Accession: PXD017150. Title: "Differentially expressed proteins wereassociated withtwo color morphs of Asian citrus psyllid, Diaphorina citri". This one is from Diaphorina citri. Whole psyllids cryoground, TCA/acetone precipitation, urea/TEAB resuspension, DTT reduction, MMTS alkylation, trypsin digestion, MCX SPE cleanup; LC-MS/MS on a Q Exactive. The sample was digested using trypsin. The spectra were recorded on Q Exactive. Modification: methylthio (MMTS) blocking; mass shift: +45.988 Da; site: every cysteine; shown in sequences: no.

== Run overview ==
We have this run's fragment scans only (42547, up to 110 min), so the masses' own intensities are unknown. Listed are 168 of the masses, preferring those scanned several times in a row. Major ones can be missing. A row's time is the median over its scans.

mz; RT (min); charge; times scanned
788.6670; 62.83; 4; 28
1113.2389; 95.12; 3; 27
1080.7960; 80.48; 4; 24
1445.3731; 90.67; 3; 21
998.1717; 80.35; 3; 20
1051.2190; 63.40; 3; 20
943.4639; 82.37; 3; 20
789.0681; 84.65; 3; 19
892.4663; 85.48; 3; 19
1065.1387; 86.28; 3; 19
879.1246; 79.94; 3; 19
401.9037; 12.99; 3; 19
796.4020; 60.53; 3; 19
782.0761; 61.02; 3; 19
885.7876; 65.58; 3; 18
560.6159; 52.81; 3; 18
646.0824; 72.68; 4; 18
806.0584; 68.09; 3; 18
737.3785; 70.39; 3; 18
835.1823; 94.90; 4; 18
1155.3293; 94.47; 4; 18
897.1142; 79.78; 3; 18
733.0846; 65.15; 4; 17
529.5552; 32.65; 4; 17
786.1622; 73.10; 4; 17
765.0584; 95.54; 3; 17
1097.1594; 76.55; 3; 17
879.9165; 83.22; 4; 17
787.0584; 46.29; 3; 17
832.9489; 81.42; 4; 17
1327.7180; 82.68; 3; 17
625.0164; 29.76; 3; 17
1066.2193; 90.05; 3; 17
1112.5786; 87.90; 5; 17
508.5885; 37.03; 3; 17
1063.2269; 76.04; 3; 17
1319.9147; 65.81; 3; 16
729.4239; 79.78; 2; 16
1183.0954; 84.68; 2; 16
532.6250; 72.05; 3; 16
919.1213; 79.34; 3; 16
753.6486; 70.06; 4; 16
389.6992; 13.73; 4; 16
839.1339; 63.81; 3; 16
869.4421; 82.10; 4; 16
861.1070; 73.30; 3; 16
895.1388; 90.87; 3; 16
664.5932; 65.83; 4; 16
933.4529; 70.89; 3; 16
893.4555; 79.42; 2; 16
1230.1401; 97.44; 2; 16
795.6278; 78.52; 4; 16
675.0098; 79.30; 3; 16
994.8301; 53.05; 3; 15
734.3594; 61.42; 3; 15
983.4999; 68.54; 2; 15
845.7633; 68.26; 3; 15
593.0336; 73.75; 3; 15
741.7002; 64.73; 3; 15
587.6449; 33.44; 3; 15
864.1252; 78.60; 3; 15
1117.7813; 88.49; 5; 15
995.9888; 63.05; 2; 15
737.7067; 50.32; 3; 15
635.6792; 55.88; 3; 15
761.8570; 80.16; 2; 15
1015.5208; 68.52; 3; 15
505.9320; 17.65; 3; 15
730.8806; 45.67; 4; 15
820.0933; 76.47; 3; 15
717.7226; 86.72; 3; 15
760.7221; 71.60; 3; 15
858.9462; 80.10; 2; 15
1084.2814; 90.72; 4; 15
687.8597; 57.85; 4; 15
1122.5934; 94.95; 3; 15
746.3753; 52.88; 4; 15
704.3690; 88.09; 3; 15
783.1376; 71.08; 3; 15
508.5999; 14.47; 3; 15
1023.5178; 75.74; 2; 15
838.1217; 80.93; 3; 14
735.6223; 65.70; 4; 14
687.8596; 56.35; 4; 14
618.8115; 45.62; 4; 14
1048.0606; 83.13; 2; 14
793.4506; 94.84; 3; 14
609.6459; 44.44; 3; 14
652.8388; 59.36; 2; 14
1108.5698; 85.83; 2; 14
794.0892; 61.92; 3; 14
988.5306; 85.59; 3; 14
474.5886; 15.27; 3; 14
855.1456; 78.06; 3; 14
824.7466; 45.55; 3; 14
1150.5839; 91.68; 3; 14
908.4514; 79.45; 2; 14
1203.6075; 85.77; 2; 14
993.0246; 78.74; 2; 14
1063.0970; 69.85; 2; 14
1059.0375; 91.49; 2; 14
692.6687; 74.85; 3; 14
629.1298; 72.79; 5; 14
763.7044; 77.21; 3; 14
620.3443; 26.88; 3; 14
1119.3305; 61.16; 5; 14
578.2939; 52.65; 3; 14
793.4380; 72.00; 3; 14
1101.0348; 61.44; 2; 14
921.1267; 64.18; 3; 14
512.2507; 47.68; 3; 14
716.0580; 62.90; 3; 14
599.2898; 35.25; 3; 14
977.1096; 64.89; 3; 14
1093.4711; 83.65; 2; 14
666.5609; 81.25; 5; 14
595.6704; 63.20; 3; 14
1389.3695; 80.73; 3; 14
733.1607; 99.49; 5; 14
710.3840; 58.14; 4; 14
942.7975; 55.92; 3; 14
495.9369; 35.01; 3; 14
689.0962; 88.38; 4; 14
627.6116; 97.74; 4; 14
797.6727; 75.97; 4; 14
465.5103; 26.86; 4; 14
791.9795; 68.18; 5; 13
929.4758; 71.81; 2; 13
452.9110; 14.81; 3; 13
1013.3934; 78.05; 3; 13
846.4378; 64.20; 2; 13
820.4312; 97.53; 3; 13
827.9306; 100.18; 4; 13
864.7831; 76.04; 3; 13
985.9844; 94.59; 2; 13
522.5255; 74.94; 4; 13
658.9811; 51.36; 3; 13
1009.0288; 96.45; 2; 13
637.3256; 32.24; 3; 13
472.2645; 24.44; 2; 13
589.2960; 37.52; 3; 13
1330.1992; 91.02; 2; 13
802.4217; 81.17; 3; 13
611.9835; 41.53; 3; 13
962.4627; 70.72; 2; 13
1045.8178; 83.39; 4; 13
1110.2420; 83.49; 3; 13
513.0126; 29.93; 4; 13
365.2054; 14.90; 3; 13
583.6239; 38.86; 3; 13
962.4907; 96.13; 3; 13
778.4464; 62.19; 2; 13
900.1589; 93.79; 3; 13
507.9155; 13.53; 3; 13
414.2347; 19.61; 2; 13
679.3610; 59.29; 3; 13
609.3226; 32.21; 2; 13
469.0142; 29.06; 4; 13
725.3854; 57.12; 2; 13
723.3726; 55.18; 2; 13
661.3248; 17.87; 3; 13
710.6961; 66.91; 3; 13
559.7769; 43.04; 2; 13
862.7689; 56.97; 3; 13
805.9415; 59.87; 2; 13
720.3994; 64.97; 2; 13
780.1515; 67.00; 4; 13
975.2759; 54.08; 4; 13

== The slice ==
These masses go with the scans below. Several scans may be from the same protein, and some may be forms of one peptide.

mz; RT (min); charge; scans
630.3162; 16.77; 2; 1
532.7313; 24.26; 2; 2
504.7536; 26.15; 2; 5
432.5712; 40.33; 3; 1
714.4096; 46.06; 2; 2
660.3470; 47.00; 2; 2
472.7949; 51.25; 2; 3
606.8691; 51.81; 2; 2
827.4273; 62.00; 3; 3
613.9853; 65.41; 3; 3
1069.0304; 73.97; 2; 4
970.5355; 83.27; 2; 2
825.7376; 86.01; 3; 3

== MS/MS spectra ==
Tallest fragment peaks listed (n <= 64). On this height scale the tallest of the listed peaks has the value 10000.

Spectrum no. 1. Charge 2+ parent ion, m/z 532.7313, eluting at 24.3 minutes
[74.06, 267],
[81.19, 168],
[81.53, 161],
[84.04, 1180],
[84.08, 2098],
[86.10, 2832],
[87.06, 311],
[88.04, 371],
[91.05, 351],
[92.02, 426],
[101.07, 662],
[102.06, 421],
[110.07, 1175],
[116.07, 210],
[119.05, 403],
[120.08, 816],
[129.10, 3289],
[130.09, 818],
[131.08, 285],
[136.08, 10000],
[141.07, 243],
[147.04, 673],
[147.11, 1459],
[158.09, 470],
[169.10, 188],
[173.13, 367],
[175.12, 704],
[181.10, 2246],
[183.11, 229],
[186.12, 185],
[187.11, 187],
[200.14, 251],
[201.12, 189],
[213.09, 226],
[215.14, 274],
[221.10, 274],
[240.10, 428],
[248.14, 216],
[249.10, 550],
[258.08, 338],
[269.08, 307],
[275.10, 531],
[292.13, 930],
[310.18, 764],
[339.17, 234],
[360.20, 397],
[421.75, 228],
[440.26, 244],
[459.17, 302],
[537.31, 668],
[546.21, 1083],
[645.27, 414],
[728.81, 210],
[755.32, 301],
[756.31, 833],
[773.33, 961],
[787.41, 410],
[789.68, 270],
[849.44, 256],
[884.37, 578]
Fragment assignments: y1 = 147.11, y2 = 310.18, y3 = 459.17, y4 = 546.21, y5 = 645.27, y6 = 773.33, b2 = 292.13, y1-H2O = 129.10, y1-NH3 = 130.09, y6-H2O = 755.32, y6-NH3 = 756.31, y7-NH3 = 884.37, b2-NH3 = 275.10, internal-VS-H2O = 169.10, internal-VS = 187.11, imm. Q-NH3 = 84.04, imm. K-NH3 = 84.08, imm. Q = 101.07, imm. Y = 136.08
Possible identities:
1) YQQVSCYK | near certain, 99%
From: CCHC-type zinc finger protein CG3800-like (LOC103507215, A0A1S3CYV4)

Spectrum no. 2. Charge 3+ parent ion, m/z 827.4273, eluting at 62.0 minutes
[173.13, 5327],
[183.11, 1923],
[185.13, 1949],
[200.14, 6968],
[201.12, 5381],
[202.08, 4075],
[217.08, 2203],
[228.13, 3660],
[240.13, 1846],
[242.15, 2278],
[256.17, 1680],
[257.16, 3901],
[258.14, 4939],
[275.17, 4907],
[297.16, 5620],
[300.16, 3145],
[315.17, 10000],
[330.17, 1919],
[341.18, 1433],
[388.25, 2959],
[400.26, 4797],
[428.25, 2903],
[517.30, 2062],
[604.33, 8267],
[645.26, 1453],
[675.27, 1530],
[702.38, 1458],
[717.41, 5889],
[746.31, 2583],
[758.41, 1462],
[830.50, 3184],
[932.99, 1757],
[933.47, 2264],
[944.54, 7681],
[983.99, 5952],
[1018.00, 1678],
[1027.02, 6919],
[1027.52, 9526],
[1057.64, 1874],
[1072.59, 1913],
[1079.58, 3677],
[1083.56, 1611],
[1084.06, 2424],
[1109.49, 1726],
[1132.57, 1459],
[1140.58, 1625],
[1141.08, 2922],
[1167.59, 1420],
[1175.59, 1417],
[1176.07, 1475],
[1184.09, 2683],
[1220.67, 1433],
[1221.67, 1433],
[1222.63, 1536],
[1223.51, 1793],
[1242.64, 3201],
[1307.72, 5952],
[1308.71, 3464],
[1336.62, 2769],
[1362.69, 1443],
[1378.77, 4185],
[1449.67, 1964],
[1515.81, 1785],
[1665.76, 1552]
Fragment assignments: y2 = 275.17, y3 = 388.25, y4 = 517.30, y5 = 604.33, y6 = 717.41, y7 = 830.50, y8 = 944.54, y9 = 1057.64, y10 = 1220.67, y11 = 1307.72, y12 = 1378.77, y13 = 1515.81, y13++ = 758.41, y16++ = 932.99, y18++ = 1027.02, y19++ = 1083.56, y20++ = 1140.58, y21++ = 1184.09, b2 = 201.12, b3 = 315.17, b4 = 428.25, b21++ = 1167.59, y2-H2O = 257.16, y2-NH3 = 258.14, y18-H2O++ = 1018.00, y21-NH3++ = 1175.59, b2-H2O = 183.11, b3-H2O = 297.16, a2 = 173.13, a4 = 400.26, internal-NL-CO = 200.14, internal-SN = 202.08, internal-SE = 217.08, internal-NL = 228.13, internal-IQ = 242.15, internal-LSE = 330.17, y18++ isotope = 1027.52, y19++ isotope = 1084.06, y20++ isotope = 1141.08, y10 isotope = 1221.67
Possible identities:
1) LSNLSTGYEHASYINLLSEIQK | near certain, 99%
From: LOW QUALITY PROTEIN: complement component 1 Q subcomponent-binding protein, mitochondrial (LOC103510846, A0A1S3D3Y4)

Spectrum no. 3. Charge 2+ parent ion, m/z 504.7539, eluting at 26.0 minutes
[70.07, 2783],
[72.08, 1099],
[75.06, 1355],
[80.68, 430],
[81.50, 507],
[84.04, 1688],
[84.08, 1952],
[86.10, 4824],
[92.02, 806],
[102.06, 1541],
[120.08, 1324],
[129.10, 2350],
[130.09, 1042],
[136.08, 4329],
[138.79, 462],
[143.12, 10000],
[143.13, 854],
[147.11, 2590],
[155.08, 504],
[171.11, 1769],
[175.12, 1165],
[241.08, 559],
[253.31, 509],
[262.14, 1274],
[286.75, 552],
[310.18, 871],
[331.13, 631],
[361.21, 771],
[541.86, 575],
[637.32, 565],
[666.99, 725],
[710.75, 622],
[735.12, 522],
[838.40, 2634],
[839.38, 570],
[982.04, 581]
Fragment assignments: y1 = 147.11, y2 = 262.14, y3 = 361.21, y5 = 637.32, y7 = 838.40, b2 = 171.11, y1-H2O = 129.10, y1-NH3 = 130.09, a2 = 143.12, internal-SNE = 331.13, imm. V = 72.08, imm. E-H2O = 84.04, imm. K-NH3 = 84.08, imm. L/I = 86.10, imm. E = 102.06, imm. F = 120.08
Possible identities:
1) GISNEFVDK | near certain, 99%
From: LOW QUALITY PROTEIN: complement component 1 Q subcomponent-binding protein, mitochondrial (LOC103510846, A0A1S3D3Y4)

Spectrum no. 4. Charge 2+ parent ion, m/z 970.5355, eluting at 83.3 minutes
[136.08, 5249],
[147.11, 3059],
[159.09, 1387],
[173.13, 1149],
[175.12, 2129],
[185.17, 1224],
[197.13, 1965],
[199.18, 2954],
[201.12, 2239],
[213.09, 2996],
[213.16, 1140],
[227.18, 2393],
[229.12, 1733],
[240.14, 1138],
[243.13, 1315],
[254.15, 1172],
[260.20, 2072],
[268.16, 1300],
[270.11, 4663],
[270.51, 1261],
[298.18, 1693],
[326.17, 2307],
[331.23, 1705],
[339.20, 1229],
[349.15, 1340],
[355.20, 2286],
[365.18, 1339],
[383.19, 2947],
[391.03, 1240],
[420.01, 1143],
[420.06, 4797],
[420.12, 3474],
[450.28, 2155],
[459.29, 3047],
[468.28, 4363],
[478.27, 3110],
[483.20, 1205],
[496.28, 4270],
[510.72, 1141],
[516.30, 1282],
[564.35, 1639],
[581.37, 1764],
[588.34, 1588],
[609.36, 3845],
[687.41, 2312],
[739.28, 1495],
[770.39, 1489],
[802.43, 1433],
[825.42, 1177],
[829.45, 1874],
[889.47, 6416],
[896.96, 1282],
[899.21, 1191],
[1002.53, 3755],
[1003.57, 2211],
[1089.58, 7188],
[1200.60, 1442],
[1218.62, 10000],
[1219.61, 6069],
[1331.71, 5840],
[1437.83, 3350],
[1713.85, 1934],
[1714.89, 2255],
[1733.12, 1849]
Fragment assignments: y1 = 147.11, y2 = 260.20, y3 = 331.23, y5 = 459.29, y6 = 588.34, y7 = 687.41, y8 = 802.43, y9 = 889.47, y10 = 1002.53, y11 = 1089.58, y12 = 1218.62, y13 = 1331.71, b2 = 227.18, b5 = 496.28, b6 = 609.36, y12-H2O = 1200.60, b5-H2O = 478.27, a2 = 199.18, a5 = 468.28, a6 = 581.37, internal-SL-CO = 173.13, internal-SL = 201.12, internal-PD = 213.09, internal-DL = 229.12, internal-LE = 243.13, internal-LGP = 268.16, internal-GPD = 270.11, internal-PDL = 326.17, internal-LGPD = 383.19
Possible identities:
1) ILGPDLLESLSDVEGAALK | near certain, 99%
From: Dynactin subunit 2 (LOC103515576, A0A3Q0J6F6)

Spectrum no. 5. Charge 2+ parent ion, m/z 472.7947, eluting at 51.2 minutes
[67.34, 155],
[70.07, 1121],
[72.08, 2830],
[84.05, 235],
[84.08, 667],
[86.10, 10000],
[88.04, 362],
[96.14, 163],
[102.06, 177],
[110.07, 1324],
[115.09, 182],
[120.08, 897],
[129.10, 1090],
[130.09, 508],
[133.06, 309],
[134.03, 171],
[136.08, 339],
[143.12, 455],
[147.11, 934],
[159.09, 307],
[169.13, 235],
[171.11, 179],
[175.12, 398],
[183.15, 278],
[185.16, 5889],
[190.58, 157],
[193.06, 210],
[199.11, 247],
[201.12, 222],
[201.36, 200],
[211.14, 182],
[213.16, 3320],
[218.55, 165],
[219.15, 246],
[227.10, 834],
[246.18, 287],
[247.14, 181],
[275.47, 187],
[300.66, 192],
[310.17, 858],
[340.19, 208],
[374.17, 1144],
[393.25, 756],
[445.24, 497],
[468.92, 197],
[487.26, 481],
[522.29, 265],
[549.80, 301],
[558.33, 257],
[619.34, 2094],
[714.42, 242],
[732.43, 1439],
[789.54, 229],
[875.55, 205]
Fragment assignments: y1 = 147.11, y2 = 246.18, y3 = 393.25, y4 = 522.29, y5 = 619.34, y5++ = 310.17, y6 = 732.43, b2 = 213.16, y1-H2O = 129.10, y1-NH3 = 130.09, y6-H2O = 714.42, a2 = 185.16, internal-LP-CO = 183.15, internal-PE-CO = 199.11, internal-LP = 211.14, internal-FV-CO = 219.15, internal-PE = 227.10, internal-FV = 247.14, internal-LPE = 340.19, internal-PEF = 374.17, internal-LPEF = 487.26, imm. P = 70.07, imm. V = 72.08, imm. E-H2O = 84.05, imm. K-NH3 = 84.08, imm. L/I = 86.10, imm. E = 102.06, imm. F = 120.08
Possible identities:
1) LVLPEFVK | near certain, 99%
From: Uncharacterized protein LOC103517373 isoform X1 (LOC103517373, A0A1S3DF03)

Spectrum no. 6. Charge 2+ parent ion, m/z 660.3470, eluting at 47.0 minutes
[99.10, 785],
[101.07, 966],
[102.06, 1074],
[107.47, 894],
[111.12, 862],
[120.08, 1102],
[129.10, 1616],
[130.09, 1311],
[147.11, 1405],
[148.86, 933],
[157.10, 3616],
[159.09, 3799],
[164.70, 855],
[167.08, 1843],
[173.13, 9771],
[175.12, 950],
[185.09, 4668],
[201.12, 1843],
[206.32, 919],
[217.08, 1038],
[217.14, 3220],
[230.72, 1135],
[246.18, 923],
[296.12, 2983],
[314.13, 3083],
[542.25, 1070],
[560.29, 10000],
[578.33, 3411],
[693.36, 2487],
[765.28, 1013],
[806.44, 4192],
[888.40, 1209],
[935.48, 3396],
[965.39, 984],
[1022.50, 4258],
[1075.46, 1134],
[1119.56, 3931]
Fragment assignments: y1 = 147.11, y2 = 246.18, y5 = 578.33, y6 = 693.36, y7 = 806.44, y8 = 935.48, y9 = 1022.50, y10 = 1119.56, y10++ = 560.29, b2 = 201.12, y1-H2O = 129.10, y1-NH3 = 130.09, a2 = 173.13, internal-PS-CO = 157.10, internal-PS-H2O = 167.08, internal-PS = 185.09, internal-PSE-H2O = 296.12, internal-PSE = 314.13, imm. Q = 101.07, imm. E = 102.06, imm. F = 120.08
Possible identities:
1) SIPSEIDGFQVK | near certain, 99%
From: LOW QUALITY PROTEIN: complement component 1 Q subcomponent-binding protein, mitochondrial (LOC103510846, A0A1S3D3Y4)

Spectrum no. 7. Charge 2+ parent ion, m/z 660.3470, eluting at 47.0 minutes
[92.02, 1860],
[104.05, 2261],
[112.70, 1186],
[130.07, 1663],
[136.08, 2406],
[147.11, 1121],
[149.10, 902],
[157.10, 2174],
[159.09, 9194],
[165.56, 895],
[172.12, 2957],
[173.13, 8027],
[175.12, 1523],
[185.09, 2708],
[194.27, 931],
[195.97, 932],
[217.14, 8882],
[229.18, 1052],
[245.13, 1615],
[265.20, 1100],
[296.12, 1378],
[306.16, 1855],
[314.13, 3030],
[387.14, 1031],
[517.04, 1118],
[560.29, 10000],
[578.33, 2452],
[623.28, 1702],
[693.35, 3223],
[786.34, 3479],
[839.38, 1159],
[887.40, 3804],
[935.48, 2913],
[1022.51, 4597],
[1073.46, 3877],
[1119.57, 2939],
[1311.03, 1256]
Same precursor as scan 6 and at about the same time. Recurring here: scan 6's y1, y5, y6, y8, y9, y10 and y10++.
Fragment assignments: y1 = 147.11, y5 = 578.33, y6 = 693.35, y8 = 935.48, y9 = 1022.51, y10 = 1119.57, y10++ = 560.29, a2 = 173.13, internal-PSE-H2O = 296.12, internal-PSE = 314.13
Possible identities:
1) SIPSEIDGFQVK | near certain, 99%
From: LOW QUALITY PROTEIN: complement component 1 Q subcomponent-binding protein, mitochondrial (LOC103510846, A0A1S3D3Y4)
Likely interfering peptide: MIWTYTSEMR, 2+, precursor 659.30. Ions: y1 = 175.12, b2 = 245.13, y2 = 306.16, y5 = 623.28, y6 = 786.34, y7 = 887.40, y8 = 1073.46

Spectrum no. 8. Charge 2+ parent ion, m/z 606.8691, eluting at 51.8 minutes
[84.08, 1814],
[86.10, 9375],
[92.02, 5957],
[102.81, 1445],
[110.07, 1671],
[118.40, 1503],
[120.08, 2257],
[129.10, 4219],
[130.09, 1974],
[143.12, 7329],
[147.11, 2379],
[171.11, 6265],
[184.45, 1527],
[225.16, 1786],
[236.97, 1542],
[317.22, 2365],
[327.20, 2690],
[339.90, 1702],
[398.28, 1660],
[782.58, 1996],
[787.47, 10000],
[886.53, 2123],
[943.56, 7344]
Fragment assignments: y1 = 147.11, y3 = 317.22, y8 = 787.47, y9 = 886.53, y10 = 943.56, b2 = 171.11, b4 = 327.20, y1-H2O = 129.10, y1-NH3 = 130.09, a2 = 143.12, imm. K-NH3 = 84.08, imm. L/I = 86.10
Possible identities:
1) GLVGVSQLAAGLK | near certain, 99%
From: Uncharacterized protein LOC103517373 isoform X1 (LOC103517373, A0A1S3DF03)

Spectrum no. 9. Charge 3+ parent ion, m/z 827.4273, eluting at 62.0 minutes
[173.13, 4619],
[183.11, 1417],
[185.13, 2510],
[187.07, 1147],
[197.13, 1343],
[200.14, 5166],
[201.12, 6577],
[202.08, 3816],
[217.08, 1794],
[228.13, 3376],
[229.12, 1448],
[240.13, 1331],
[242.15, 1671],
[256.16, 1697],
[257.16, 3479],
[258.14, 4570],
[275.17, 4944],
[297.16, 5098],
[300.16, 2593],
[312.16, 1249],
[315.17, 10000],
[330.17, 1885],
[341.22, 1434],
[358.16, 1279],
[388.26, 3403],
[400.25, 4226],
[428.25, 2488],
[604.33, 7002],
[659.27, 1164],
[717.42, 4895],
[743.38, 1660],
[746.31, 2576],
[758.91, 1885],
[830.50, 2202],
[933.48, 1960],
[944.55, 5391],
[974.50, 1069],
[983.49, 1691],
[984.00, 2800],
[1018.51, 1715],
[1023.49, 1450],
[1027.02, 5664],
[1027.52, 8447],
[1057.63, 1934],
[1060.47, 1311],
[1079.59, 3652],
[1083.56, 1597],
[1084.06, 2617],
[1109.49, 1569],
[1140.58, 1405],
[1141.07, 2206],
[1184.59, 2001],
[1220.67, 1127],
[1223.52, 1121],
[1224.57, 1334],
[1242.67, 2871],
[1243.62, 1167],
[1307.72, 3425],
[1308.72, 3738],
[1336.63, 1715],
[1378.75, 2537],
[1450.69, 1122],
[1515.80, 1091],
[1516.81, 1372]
Same precursor as scan 2 and at about the same time. The peaks in common include scan 2's y9, y10, y11, y12, y13, y18++, y19++ and y20++.
Fragment assignments: y2 = 275.17, y3 = 388.26, y5 = 604.33, y6 = 717.42, y7 = 830.50, y8 = 944.55, y9 = 1057.63, y10 = 1220.67, y11 = 1307.72, y12 = 1378.75, y13 = 1515.80, y17++ = 983.49, y18++ = 1027.02, y19++ = 1083.56, y20++ = 1140.58, b2 = 201.12, b3 = 315.17, b4 = 428.25, y2-H2O = 257.16, y2-NH3 = 258.14, y17-H2O++ = 974.50, y18-NH3++ = 1018.51, b2-H2O = 183.11, b3-H2O = 297.16, a2 = 173.13, a4 = 400.25, internal-NL-CO = 200.14, internal-SN = 202.08, internal-SE = 217.08, internal-NL = 228.13, internal-IQ = 242.15, internal-LSE-H2O = 312.16, internal-LSE = 330.17, internal-INL = 341.22, y17++ isotope = 984.00, y18++ isotope = 1027.52, y19++ isotope = 1084.06, y20++ isotope = 1141.07, y11 isotope = 1308.72, y13 isotope = 1516.81
Possible identities:
1) LSNLSTGYEHASYINLLSEIQK | near certain, 99%
From: LOW QUALITY PROTEIN: complement component 1 Q subcomponent-binding protein, mitochondrial (LOC103510846, A0A1S3D3Y4)

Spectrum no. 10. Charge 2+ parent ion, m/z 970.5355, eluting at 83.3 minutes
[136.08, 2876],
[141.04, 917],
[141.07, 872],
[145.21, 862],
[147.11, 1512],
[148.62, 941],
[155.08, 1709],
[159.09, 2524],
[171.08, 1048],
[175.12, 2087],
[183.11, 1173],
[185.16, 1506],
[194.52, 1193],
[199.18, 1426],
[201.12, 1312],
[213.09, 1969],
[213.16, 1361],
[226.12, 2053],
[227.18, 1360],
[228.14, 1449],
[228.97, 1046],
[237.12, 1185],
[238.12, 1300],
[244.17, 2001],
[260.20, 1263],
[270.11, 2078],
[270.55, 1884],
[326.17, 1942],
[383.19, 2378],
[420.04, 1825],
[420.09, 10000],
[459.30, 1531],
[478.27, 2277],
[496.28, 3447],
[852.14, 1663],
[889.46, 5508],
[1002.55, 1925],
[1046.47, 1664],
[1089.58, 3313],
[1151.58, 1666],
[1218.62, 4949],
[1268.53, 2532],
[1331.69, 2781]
The same precursor as scan 4 and at about the same time. Shared peaks include scan 4's y1, y2, y5, y9, y10, y11, y12 and y13.
Fragment assignments: y1 = 147.11, y2 = 260.20, y5 = 459.30, y9 = 889.46, y10 = 1002.55, y11 = 1089.58, y12 = 1218.62, y13 = 1331.69, b2 = 227.18, b5 = 496.28, b5-H2O = 478.27, a2 = 199.18, internal-GPD = 270.11, internal-PDL = 326.17, internal-LGPD = 383.19
Possible identities:
1) ILGPDLLESLSDVEGAALK | near certain, 99%
From: Dynactin subunit 2 (LOC103515576, A0A3Q0J6F6)

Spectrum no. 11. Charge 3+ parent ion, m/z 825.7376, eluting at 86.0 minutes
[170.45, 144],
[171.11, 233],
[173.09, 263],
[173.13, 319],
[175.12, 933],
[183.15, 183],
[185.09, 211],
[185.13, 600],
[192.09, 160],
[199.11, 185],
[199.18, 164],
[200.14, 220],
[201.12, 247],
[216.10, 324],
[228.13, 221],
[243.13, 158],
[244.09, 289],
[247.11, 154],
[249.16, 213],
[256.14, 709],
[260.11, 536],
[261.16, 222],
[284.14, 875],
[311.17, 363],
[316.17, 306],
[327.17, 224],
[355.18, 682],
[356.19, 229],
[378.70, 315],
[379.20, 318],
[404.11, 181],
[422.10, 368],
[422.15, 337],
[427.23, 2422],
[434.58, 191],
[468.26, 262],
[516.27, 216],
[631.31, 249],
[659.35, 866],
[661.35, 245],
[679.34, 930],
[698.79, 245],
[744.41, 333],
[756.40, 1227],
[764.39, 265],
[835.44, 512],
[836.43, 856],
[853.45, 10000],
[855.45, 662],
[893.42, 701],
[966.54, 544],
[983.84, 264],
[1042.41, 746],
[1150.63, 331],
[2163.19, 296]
Fragment assignments: y1 = 175.12, y6 = 659.35, y7 = 756.40, y7++ = 378.70, y8 = 853.45, y8++ = 427.23, y9 = 966.54, b2 = 185.13, b3 = 316.17, b9 = 893.42, b10 = 1042.41, y8-H2O = 835.44, y8-NH3 = 836.43, internal-GI = 171.11, internal-QS = 216.10, internal-QD = 244.09, internal-PW-CO = 256.14, internal-MQ = 260.11, internal-PW = 284.14, internal-PWA = 355.18, internal-PWAL = 468.26
Possible identities:
1) AIMQSGSAFCPWALIPPGIAQDR | very likely, 90%
From: Carboxylic ester hydrolase (LOC103522355, A0A3Q0JIZ0)

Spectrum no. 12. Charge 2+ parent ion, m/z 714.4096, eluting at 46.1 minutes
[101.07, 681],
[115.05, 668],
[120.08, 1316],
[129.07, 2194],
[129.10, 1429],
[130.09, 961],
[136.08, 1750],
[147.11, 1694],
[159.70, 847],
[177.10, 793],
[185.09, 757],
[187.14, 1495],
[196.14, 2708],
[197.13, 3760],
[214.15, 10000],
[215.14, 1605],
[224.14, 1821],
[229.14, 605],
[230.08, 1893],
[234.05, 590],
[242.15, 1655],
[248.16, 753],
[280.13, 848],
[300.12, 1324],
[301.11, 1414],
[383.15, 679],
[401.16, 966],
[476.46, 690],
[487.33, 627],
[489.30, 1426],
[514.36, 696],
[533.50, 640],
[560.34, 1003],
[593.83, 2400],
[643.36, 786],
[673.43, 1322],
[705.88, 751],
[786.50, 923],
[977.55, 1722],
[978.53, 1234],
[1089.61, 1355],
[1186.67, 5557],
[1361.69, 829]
Fragment assignments: y1 = 147.11, y4 = 489.30, y5 = 560.34, y6 = 673.43, y7 = 786.50, y10 = 1089.61, y11 = 1186.67, y11++ = 593.83, b2 = 242.15, y1-H2O = 129.10, y1-NH3 = 130.09, b2-H2O = 224.14, a1 = 101.07, a2 = 214.15, precursor-NH3++ = 705.88, internal-PS = 185.09, internal-TI-CO = 187.14, internal-TI-H2O = 197.13, internal-TI = 215.14, internal-PSD = 300.12, internal-PSDT = 401.16
Possible identities:
1) QIPSDTILATQLK | near certain, 99%
From: Carboxylic ester hydrolase (LOC103522355, A0A3Q0JIZ0)

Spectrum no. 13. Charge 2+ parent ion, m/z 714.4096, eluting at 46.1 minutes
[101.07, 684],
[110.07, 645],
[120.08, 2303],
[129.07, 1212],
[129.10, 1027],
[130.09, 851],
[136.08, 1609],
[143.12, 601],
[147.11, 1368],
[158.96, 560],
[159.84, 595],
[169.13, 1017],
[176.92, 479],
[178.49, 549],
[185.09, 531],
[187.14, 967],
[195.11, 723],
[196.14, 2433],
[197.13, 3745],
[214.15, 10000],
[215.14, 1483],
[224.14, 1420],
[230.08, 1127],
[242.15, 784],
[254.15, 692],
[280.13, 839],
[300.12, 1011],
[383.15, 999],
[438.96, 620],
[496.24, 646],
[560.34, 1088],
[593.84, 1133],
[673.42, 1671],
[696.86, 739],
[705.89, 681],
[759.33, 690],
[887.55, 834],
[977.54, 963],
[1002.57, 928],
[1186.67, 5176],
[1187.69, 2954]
Same precursor as scan 12 and at about the same time. The peaks in common include that scan's b2, y1, y5, y6, y11 and y11++.
Fragment assignments: y1 = 147.11, y5 = 560.34, y6 = 673.42, y8 = 887.55, y9 = 1002.57, y11 = 1186.67, y11++ = 593.84, b2 = 242.15, y1-H2O = 129.10, y1-NH3 = 130.09, b2-H2O = 224.14, a1 = 101.07, a2 = 214.15, precursor-NH3++ = 705.89, internal-PS = 185.09, internal-TI-CO = 187.14, internal-TI-H2O = 197.13, internal-TI = 215.14, internal-PSD = 300.12
Possible identities:
1) QIPSDTILATQLK | near certain, 99%
From: Carboxylic ester hydrolase (LOC103522355, A0A3Q0JIZ0)

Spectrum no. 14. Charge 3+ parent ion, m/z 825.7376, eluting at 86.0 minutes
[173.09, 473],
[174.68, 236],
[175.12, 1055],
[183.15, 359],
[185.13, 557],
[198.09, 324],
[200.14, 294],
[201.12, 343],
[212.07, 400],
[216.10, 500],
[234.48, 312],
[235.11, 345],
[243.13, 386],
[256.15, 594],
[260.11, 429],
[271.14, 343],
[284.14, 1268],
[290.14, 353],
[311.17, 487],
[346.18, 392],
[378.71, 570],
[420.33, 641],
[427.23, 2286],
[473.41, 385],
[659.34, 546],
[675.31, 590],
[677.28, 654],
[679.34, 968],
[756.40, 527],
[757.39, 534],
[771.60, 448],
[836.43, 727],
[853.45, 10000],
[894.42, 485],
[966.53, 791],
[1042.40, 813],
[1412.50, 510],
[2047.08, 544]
The same precursor as scan 11 and at about the same time. The peaks in common include scan 11's b10, y1, y6, y7, y7++, y8, y8++ and y9.
Fragment assignments: y1 = 175.12, y2 = 290.14, y6 = 659.34, y7 = 756.40, y7++ = 378.71, y8 = 853.45, y8++ = 427.23, y9 = 966.53, b2 = 185.13, b7 = 675.31, b10 = 1042.40, y8-NH3 = 836.43, internal-QS-H2O = 198.09, internal-QS = 216.10, internal-PW-CO = 256.15, internal-MQ = 260.11, internal-PW = 284.14
Possible identities:
1) AIMQSGSAFCPWALIPPGIAQDR | very likely, 90%
From: Carboxylic ester hydrolase (LOC103522355, A0A3Q0JIZ0)

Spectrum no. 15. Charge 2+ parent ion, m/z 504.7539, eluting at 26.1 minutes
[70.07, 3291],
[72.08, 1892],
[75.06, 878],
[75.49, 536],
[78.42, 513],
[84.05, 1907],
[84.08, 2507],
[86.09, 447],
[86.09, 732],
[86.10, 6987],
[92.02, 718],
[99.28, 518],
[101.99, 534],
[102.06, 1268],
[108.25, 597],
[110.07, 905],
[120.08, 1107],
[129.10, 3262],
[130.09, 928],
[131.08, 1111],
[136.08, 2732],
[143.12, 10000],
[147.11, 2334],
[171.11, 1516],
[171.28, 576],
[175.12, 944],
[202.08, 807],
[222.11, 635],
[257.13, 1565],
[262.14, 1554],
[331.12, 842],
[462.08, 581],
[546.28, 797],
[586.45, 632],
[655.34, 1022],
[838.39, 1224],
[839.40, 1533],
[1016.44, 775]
Same precursor as scan 3 and at about the same time. Shared peaks include that scan's b2, y1, y2 and y7.
Fragment assignments: y1 = 147.11, y2 = 262.14, y7 = 838.39, b2 = 171.11, y1-H2O = 129.10, y1-NH3 = 130.09, a2 = 143.12, internal-SN = 202.08, internal-SNE = 331.12, imm. V = 72.08, imm. E-H2O = 84.05, imm. K-NH3 = 84.08, imm. L/I = 86.10, imm. E = 102.06, imm. F = 120.08
Possible identities:
1) GISNEFVDK | very likely, 90%
From: LOW QUALITY PROTEIN: complement component 1 Q subcomponent-binding protein, mitochondrial (LOC103510846, A0A1S3D3Y4)

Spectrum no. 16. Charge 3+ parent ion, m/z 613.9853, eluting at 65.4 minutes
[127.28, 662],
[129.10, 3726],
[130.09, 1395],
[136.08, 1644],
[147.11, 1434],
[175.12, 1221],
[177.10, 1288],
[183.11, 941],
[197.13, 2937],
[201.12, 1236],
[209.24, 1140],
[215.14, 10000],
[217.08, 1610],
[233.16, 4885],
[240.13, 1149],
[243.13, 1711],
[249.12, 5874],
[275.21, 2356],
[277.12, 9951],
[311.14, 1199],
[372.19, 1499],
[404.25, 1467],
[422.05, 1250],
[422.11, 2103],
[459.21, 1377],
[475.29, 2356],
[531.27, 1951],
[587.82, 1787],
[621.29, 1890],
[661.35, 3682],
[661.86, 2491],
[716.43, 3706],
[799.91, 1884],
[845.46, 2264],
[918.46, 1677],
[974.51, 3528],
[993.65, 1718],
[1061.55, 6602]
Fragment assignments: y1 = 147.11, y2 = 275.21, y3 = 404.25, y4 = 475.29, y6 = 716.43, y7 = 845.46, y8 = 974.51, y9 = 1061.55, y9++ = 531.27, y10++ = 587.82, y11++ = 661.35, b2 = 243.13, y1-H2O = 129.10, y1-NH3 = 130.09, b3-H2O = 372.19, a2 = 215.14, internal-LS-H2O = 183.11, internal-LS = 201.12, internal-SE = 217.08, internal-FE-CO = 249.12, internal-FE = 277.12, internal-LSEE = 459.21
Possible identities:
1) ELFEFLSEEIQAEKK | near certain, 99%
From: LOW QUALITY PROTEIN: complement component 1 Q subcomponent-binding protein, mitochondrial (LOC103510846, A0A1S3D3Y4)

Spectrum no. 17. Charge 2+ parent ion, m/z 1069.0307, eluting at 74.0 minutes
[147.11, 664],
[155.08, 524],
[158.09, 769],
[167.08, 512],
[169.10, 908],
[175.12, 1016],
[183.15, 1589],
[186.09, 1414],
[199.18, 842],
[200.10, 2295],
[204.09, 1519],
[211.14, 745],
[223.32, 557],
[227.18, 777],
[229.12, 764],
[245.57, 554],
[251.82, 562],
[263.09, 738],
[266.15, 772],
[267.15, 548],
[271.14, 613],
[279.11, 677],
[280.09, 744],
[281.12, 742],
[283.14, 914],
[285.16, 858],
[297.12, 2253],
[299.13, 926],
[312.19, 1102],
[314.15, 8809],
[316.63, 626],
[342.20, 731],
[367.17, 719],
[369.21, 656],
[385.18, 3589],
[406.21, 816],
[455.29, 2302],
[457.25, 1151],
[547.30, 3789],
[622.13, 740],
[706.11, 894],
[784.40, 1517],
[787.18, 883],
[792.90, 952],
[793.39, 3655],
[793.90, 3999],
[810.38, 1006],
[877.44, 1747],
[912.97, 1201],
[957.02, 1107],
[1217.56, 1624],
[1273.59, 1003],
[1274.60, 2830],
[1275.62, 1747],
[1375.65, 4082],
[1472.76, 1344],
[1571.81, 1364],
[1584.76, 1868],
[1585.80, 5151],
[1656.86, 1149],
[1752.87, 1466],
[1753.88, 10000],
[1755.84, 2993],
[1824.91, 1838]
Fragment assignments: y1 = 175.12, y4 = 547.30, y10 = 1273.59, y13 = 1584.76, y13++ = 792.90, y15 = 1752.87, b2 = 186.09, b3 = 314.15, b4 = 385.18, y13-NH3++ = 784.40, b3-NH3 = 297.12, b4-H2O = 367.17, a2 = 158.09, internal-PAP = 266.15, internal-AQA = 271.14, internal-PLT = 312.19, internal-PLTG = 369.21
Possible identities:
1) NAQAPAPLTGPYFFDWSVR | very likely, 90%
From: NADH dehydrogenase [ubiquinone] 1 alpha subcomplex subunit 11 (LOC103506691, A0A1S3CWM4)

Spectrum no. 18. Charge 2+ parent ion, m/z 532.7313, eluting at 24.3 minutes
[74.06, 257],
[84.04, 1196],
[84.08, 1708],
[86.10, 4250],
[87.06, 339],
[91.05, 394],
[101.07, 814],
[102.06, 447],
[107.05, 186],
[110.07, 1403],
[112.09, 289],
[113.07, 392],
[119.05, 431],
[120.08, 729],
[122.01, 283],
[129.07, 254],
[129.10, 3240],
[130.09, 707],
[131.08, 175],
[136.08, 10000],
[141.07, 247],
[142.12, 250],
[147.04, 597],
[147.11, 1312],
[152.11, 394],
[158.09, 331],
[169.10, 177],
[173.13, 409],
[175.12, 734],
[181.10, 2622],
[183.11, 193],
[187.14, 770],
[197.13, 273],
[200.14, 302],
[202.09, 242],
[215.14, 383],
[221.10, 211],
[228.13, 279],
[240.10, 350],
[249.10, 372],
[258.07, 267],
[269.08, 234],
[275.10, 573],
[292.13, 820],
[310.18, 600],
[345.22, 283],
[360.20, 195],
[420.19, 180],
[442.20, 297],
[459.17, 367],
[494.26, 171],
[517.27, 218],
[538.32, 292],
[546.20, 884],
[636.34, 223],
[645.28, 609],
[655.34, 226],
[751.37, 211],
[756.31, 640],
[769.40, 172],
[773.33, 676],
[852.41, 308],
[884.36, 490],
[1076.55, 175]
The same precursor as scan 1 and at about the same time. The peaks in common include that scan's b2, y1, y2, y3, y4, y5 and y6.
Fragment assignments: y1 = 147.11, y2 = 310.18, y3 = 459.17, y4 = 546.20, y5 = 645.28, y6 = 773.33, b2 = 292.13, b3 = 420.19, y1-H2O = 129.10, y1-NH3 = 130.09, y6-NH3 = 756.31, y7-NH3 = 884.36, y7-H2O++ = 442.20, b2-NH3 = 275.10, imm. Q-NH3 = 84.04, imm. K-NH3 = 84.08, imm. Q = 101.07, imm. Y = 136.08
Possible identities:
1) YQQVSCYK | near certain, 99%
From: CCHC-type zinc finger protein CG3800-like (LOC103507215, A0A1S3CYV4)

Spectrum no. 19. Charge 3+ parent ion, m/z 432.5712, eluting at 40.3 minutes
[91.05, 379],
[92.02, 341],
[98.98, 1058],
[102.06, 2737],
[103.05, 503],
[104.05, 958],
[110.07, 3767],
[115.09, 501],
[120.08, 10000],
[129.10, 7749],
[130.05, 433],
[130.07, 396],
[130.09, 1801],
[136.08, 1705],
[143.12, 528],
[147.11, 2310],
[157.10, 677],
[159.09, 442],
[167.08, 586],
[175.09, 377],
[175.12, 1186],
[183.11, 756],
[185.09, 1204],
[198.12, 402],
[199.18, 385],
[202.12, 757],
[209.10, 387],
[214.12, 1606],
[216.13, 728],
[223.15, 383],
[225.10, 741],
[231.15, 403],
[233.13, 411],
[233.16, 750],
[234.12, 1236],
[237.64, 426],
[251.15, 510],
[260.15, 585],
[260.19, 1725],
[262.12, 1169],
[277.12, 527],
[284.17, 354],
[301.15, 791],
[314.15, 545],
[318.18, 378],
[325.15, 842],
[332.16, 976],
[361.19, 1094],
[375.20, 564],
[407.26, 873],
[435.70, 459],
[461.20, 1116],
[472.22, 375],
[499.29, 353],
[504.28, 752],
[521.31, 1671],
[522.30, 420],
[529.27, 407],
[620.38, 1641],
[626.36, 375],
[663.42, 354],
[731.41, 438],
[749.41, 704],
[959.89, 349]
Fragment assignments: y1 = 147.11, y2 = 260.19, y3 = 407.26, y4 = 521.31, y5 = 620.38, y6 = 749.41, b2 = 216.13, b3++ = 157.10, y1-H2O = 129.10, y1-NH3 = 130.09, y4-NH3 = 504.28, y6-H2O = 731.41, b2-H2O = 198.12, b5-H2O = 529.27, internal-PSF-H2O = 314.15, internal-PSF = 332.16, internal-VNF = 361.19, internal-NFI = 375.20, internal-PSFE = 461.20, imm. E = 102.06, imm. F = 120.08
Possible identities:
1) SKPSFEVNFIK | near certain, 99%
From: LOW QUALITY PROTEIN: complement component 1 Q subcomponent-binding protein, mitochondrial (LOC103510846, A0A1S3D3Y4)

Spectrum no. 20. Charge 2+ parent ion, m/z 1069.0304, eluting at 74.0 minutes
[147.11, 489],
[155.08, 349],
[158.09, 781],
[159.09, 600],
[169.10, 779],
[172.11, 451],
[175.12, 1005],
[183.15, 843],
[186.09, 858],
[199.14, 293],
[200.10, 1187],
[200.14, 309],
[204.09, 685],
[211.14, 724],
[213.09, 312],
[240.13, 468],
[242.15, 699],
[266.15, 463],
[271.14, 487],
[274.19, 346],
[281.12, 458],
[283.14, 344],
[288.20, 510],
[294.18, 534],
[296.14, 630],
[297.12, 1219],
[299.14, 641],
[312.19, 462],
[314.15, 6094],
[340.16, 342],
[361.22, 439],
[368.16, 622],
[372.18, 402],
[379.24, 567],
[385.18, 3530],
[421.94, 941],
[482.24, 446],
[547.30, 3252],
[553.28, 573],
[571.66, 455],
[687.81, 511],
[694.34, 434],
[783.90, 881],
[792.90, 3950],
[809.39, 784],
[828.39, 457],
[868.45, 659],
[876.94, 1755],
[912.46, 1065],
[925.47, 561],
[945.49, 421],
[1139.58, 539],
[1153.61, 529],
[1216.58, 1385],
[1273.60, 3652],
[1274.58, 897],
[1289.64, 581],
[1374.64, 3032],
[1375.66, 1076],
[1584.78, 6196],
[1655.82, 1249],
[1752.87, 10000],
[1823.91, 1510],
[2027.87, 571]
Same precursor as scan 17 and at about the same time. Shared peaks include scan 17's b3, b4, y1, y4, y10, y13, y13++ and y15.
Fragment assignments: y1 = 175.12, y2 = 274.19, y3 = 361.22, y4 = 547.30, y6 = 809.39, y9 = 1216.58, y10 = 1273.60, y11 = 1374.64, y13 = 1584.78, y13++ = 792.90, y14 = 1655.82, y15 = 1752.87, y15++ = 876.94, y16 = 1823.91, y16++ = 912.46, b2 = 186.09, b3 = 314.15, b4 = 385.18, b5 = 482.24, b6 = 553.28, y13-H2O++ = 783.90, b3-H2O = 296.14, b3-NH3 = 297.12, b4-NH3 = 368.16, a2 = 158.09, internal-GP = 155.08, internal-AP = 169.10, internal-AQ-CO = 172.11, internal-PL-CO = 183.15, internal-AQ = 200.10, internal-PL = 211.14, internal-APA = 240.13, internal-PAP = 266.15, internal-AQA = 271.14, internal-PLT-H2O = 294.18, internal-PLT = 312.19, internal-PAPL = 379.24, imm. W = 159.09
Possible identities:
1) NAQAPAPLTGPYFFDWSVR | near certain, 99%
From: NADH dehydrogenase [ubiquinone] 1 alpha subcomplex subunit 11 (LOC103506691, A0A1S3CWM4)

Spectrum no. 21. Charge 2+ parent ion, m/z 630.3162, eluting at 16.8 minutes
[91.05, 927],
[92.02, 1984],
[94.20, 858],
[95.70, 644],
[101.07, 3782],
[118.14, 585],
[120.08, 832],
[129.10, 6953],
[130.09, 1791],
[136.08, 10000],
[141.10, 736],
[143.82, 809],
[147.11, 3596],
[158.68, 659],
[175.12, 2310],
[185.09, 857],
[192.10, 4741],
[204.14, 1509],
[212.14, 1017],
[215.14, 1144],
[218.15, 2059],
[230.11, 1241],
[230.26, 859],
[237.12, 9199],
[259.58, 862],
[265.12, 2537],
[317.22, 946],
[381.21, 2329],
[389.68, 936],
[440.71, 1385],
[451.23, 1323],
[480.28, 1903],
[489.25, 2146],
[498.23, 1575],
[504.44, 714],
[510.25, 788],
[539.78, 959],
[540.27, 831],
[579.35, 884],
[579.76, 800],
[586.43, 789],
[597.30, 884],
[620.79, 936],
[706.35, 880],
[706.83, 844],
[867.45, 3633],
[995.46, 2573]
Fragment assignments: y1 = 147.11, y2 = 218.15, y3 = 381.21, y4 = 480.28, y5 = 579.35, y8 = 867.45, b2 = 265.12, y1-H2O = 129.10, y1-NH3 = 130.09, y9-H2O++ = 489.25, y10-H2O++ = 539.78, y10-NH3++ = 540.27, a2 = 237.12, internal-TQ = 230.11, imm. Q = 101.07, imm. Y = 136.08
Possible identities:
1) YTQSNSVVYAK | near certain, 99%
From: Bifunctional purine biosynthesis protein ATIC (LOC103515106, A0A1S4EIH4)

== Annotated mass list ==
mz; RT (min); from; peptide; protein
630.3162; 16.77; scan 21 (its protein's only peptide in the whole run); YTQSNSVVYAK; Bifunctional purine biosynthesis protein ATIC (A0A1S4EIH4) (rests on one peptide)
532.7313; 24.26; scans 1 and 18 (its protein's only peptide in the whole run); YQQVSCYK; CCHC-type zinc finger protein CG3800-like (A0A1S3CYV4) (rests on one peptide)
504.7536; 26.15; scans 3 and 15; GISNEFVDK; LOW QUALITY PROTEIN: complement component 1 Q subcomponent-binding protein, mitochondrial (A0A1S3D3Y4)
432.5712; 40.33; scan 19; SKPSFEVNFIK; LOW QUALITY PROTEIN: complement component 1 Q subcomponent-binding protein, mitochondrial (A0A1S3D3Y4)
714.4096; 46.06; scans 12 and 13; QIPSDTILATQLK; Carboxylic ester hydrolase (A0A3Q0JIZ0)
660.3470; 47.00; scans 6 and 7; SIPSEIDGFQVK; LOW QUALITY PROTEIN: complement component 1 Q subcomponent-binding protein, mitochondrial (A0A1S3D3Y4)
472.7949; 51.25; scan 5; LVLPEFVK; Uncharacterized protein LOC103517373 isoform X1 (A0A1S3DF03)
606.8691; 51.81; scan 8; GLVGVSQLAAGLK; Uncharacterized protein LOC103517373 isoform X1 (A0A1S3DF03)
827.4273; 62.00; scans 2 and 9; LSNLSTGYEHASYINLLSEIQK; LOW QUALITY PROTEIN: complement component 1 Q subcomponent-binding protein, mitochondrial (A0A1S3D3Y4)
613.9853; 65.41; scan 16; ELFEFLSEEIQAEKK; LOW QUALITY PROTEIN: complement component 1 Q subcomponent-binding protein, mitochondrial (A0A1S3D3Y4)
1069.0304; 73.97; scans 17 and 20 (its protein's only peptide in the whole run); NAQAPAPLTGPYFFDWSVR; NADH dehydrogenase [ubiquinone] 1 alpha subcomplex subunit 11 (A0A1S3CWM4) (rests on one peptide)
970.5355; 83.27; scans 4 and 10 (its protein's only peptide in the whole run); ILGPDLLESLSDVEGAALK; Dynactin subunit 2 (A0A3Q0J6F6) (rests on one peptide)
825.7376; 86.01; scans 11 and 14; AIMQSGSAFCPWALIPPGIAQDR; Carboxylic ester hydrolase (A0A3Q0JIZ0)

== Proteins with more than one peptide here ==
- Scans 2, 3, 6, 7, 9, 15, 16 and 19: 5 peptides of LOW QUALITY PROTEIN: complement component 1 Q subcomponent-binding protein, mitochondrial (LOC103510846, A0A1S3D3Y4). These scans cover residues 65-79, 85-96, 144-154 and 223-253 of its 257 residues.
- Scans 5 and 8: 2 peptides of Uncharacterized protein LOC103517373 isoform X1 (LOC103517373, A0A1S3DF03). These scans cover residues 50-62 and 88-95 of its 172 residues.
- Scans 11, 12, 13 and 14: 2 peptides of Carboxylic ester hydrolase (LOC103522355, A0A3Q0JIZ0). These scans cover residues 80-102 and 125-137 of its 268 residues.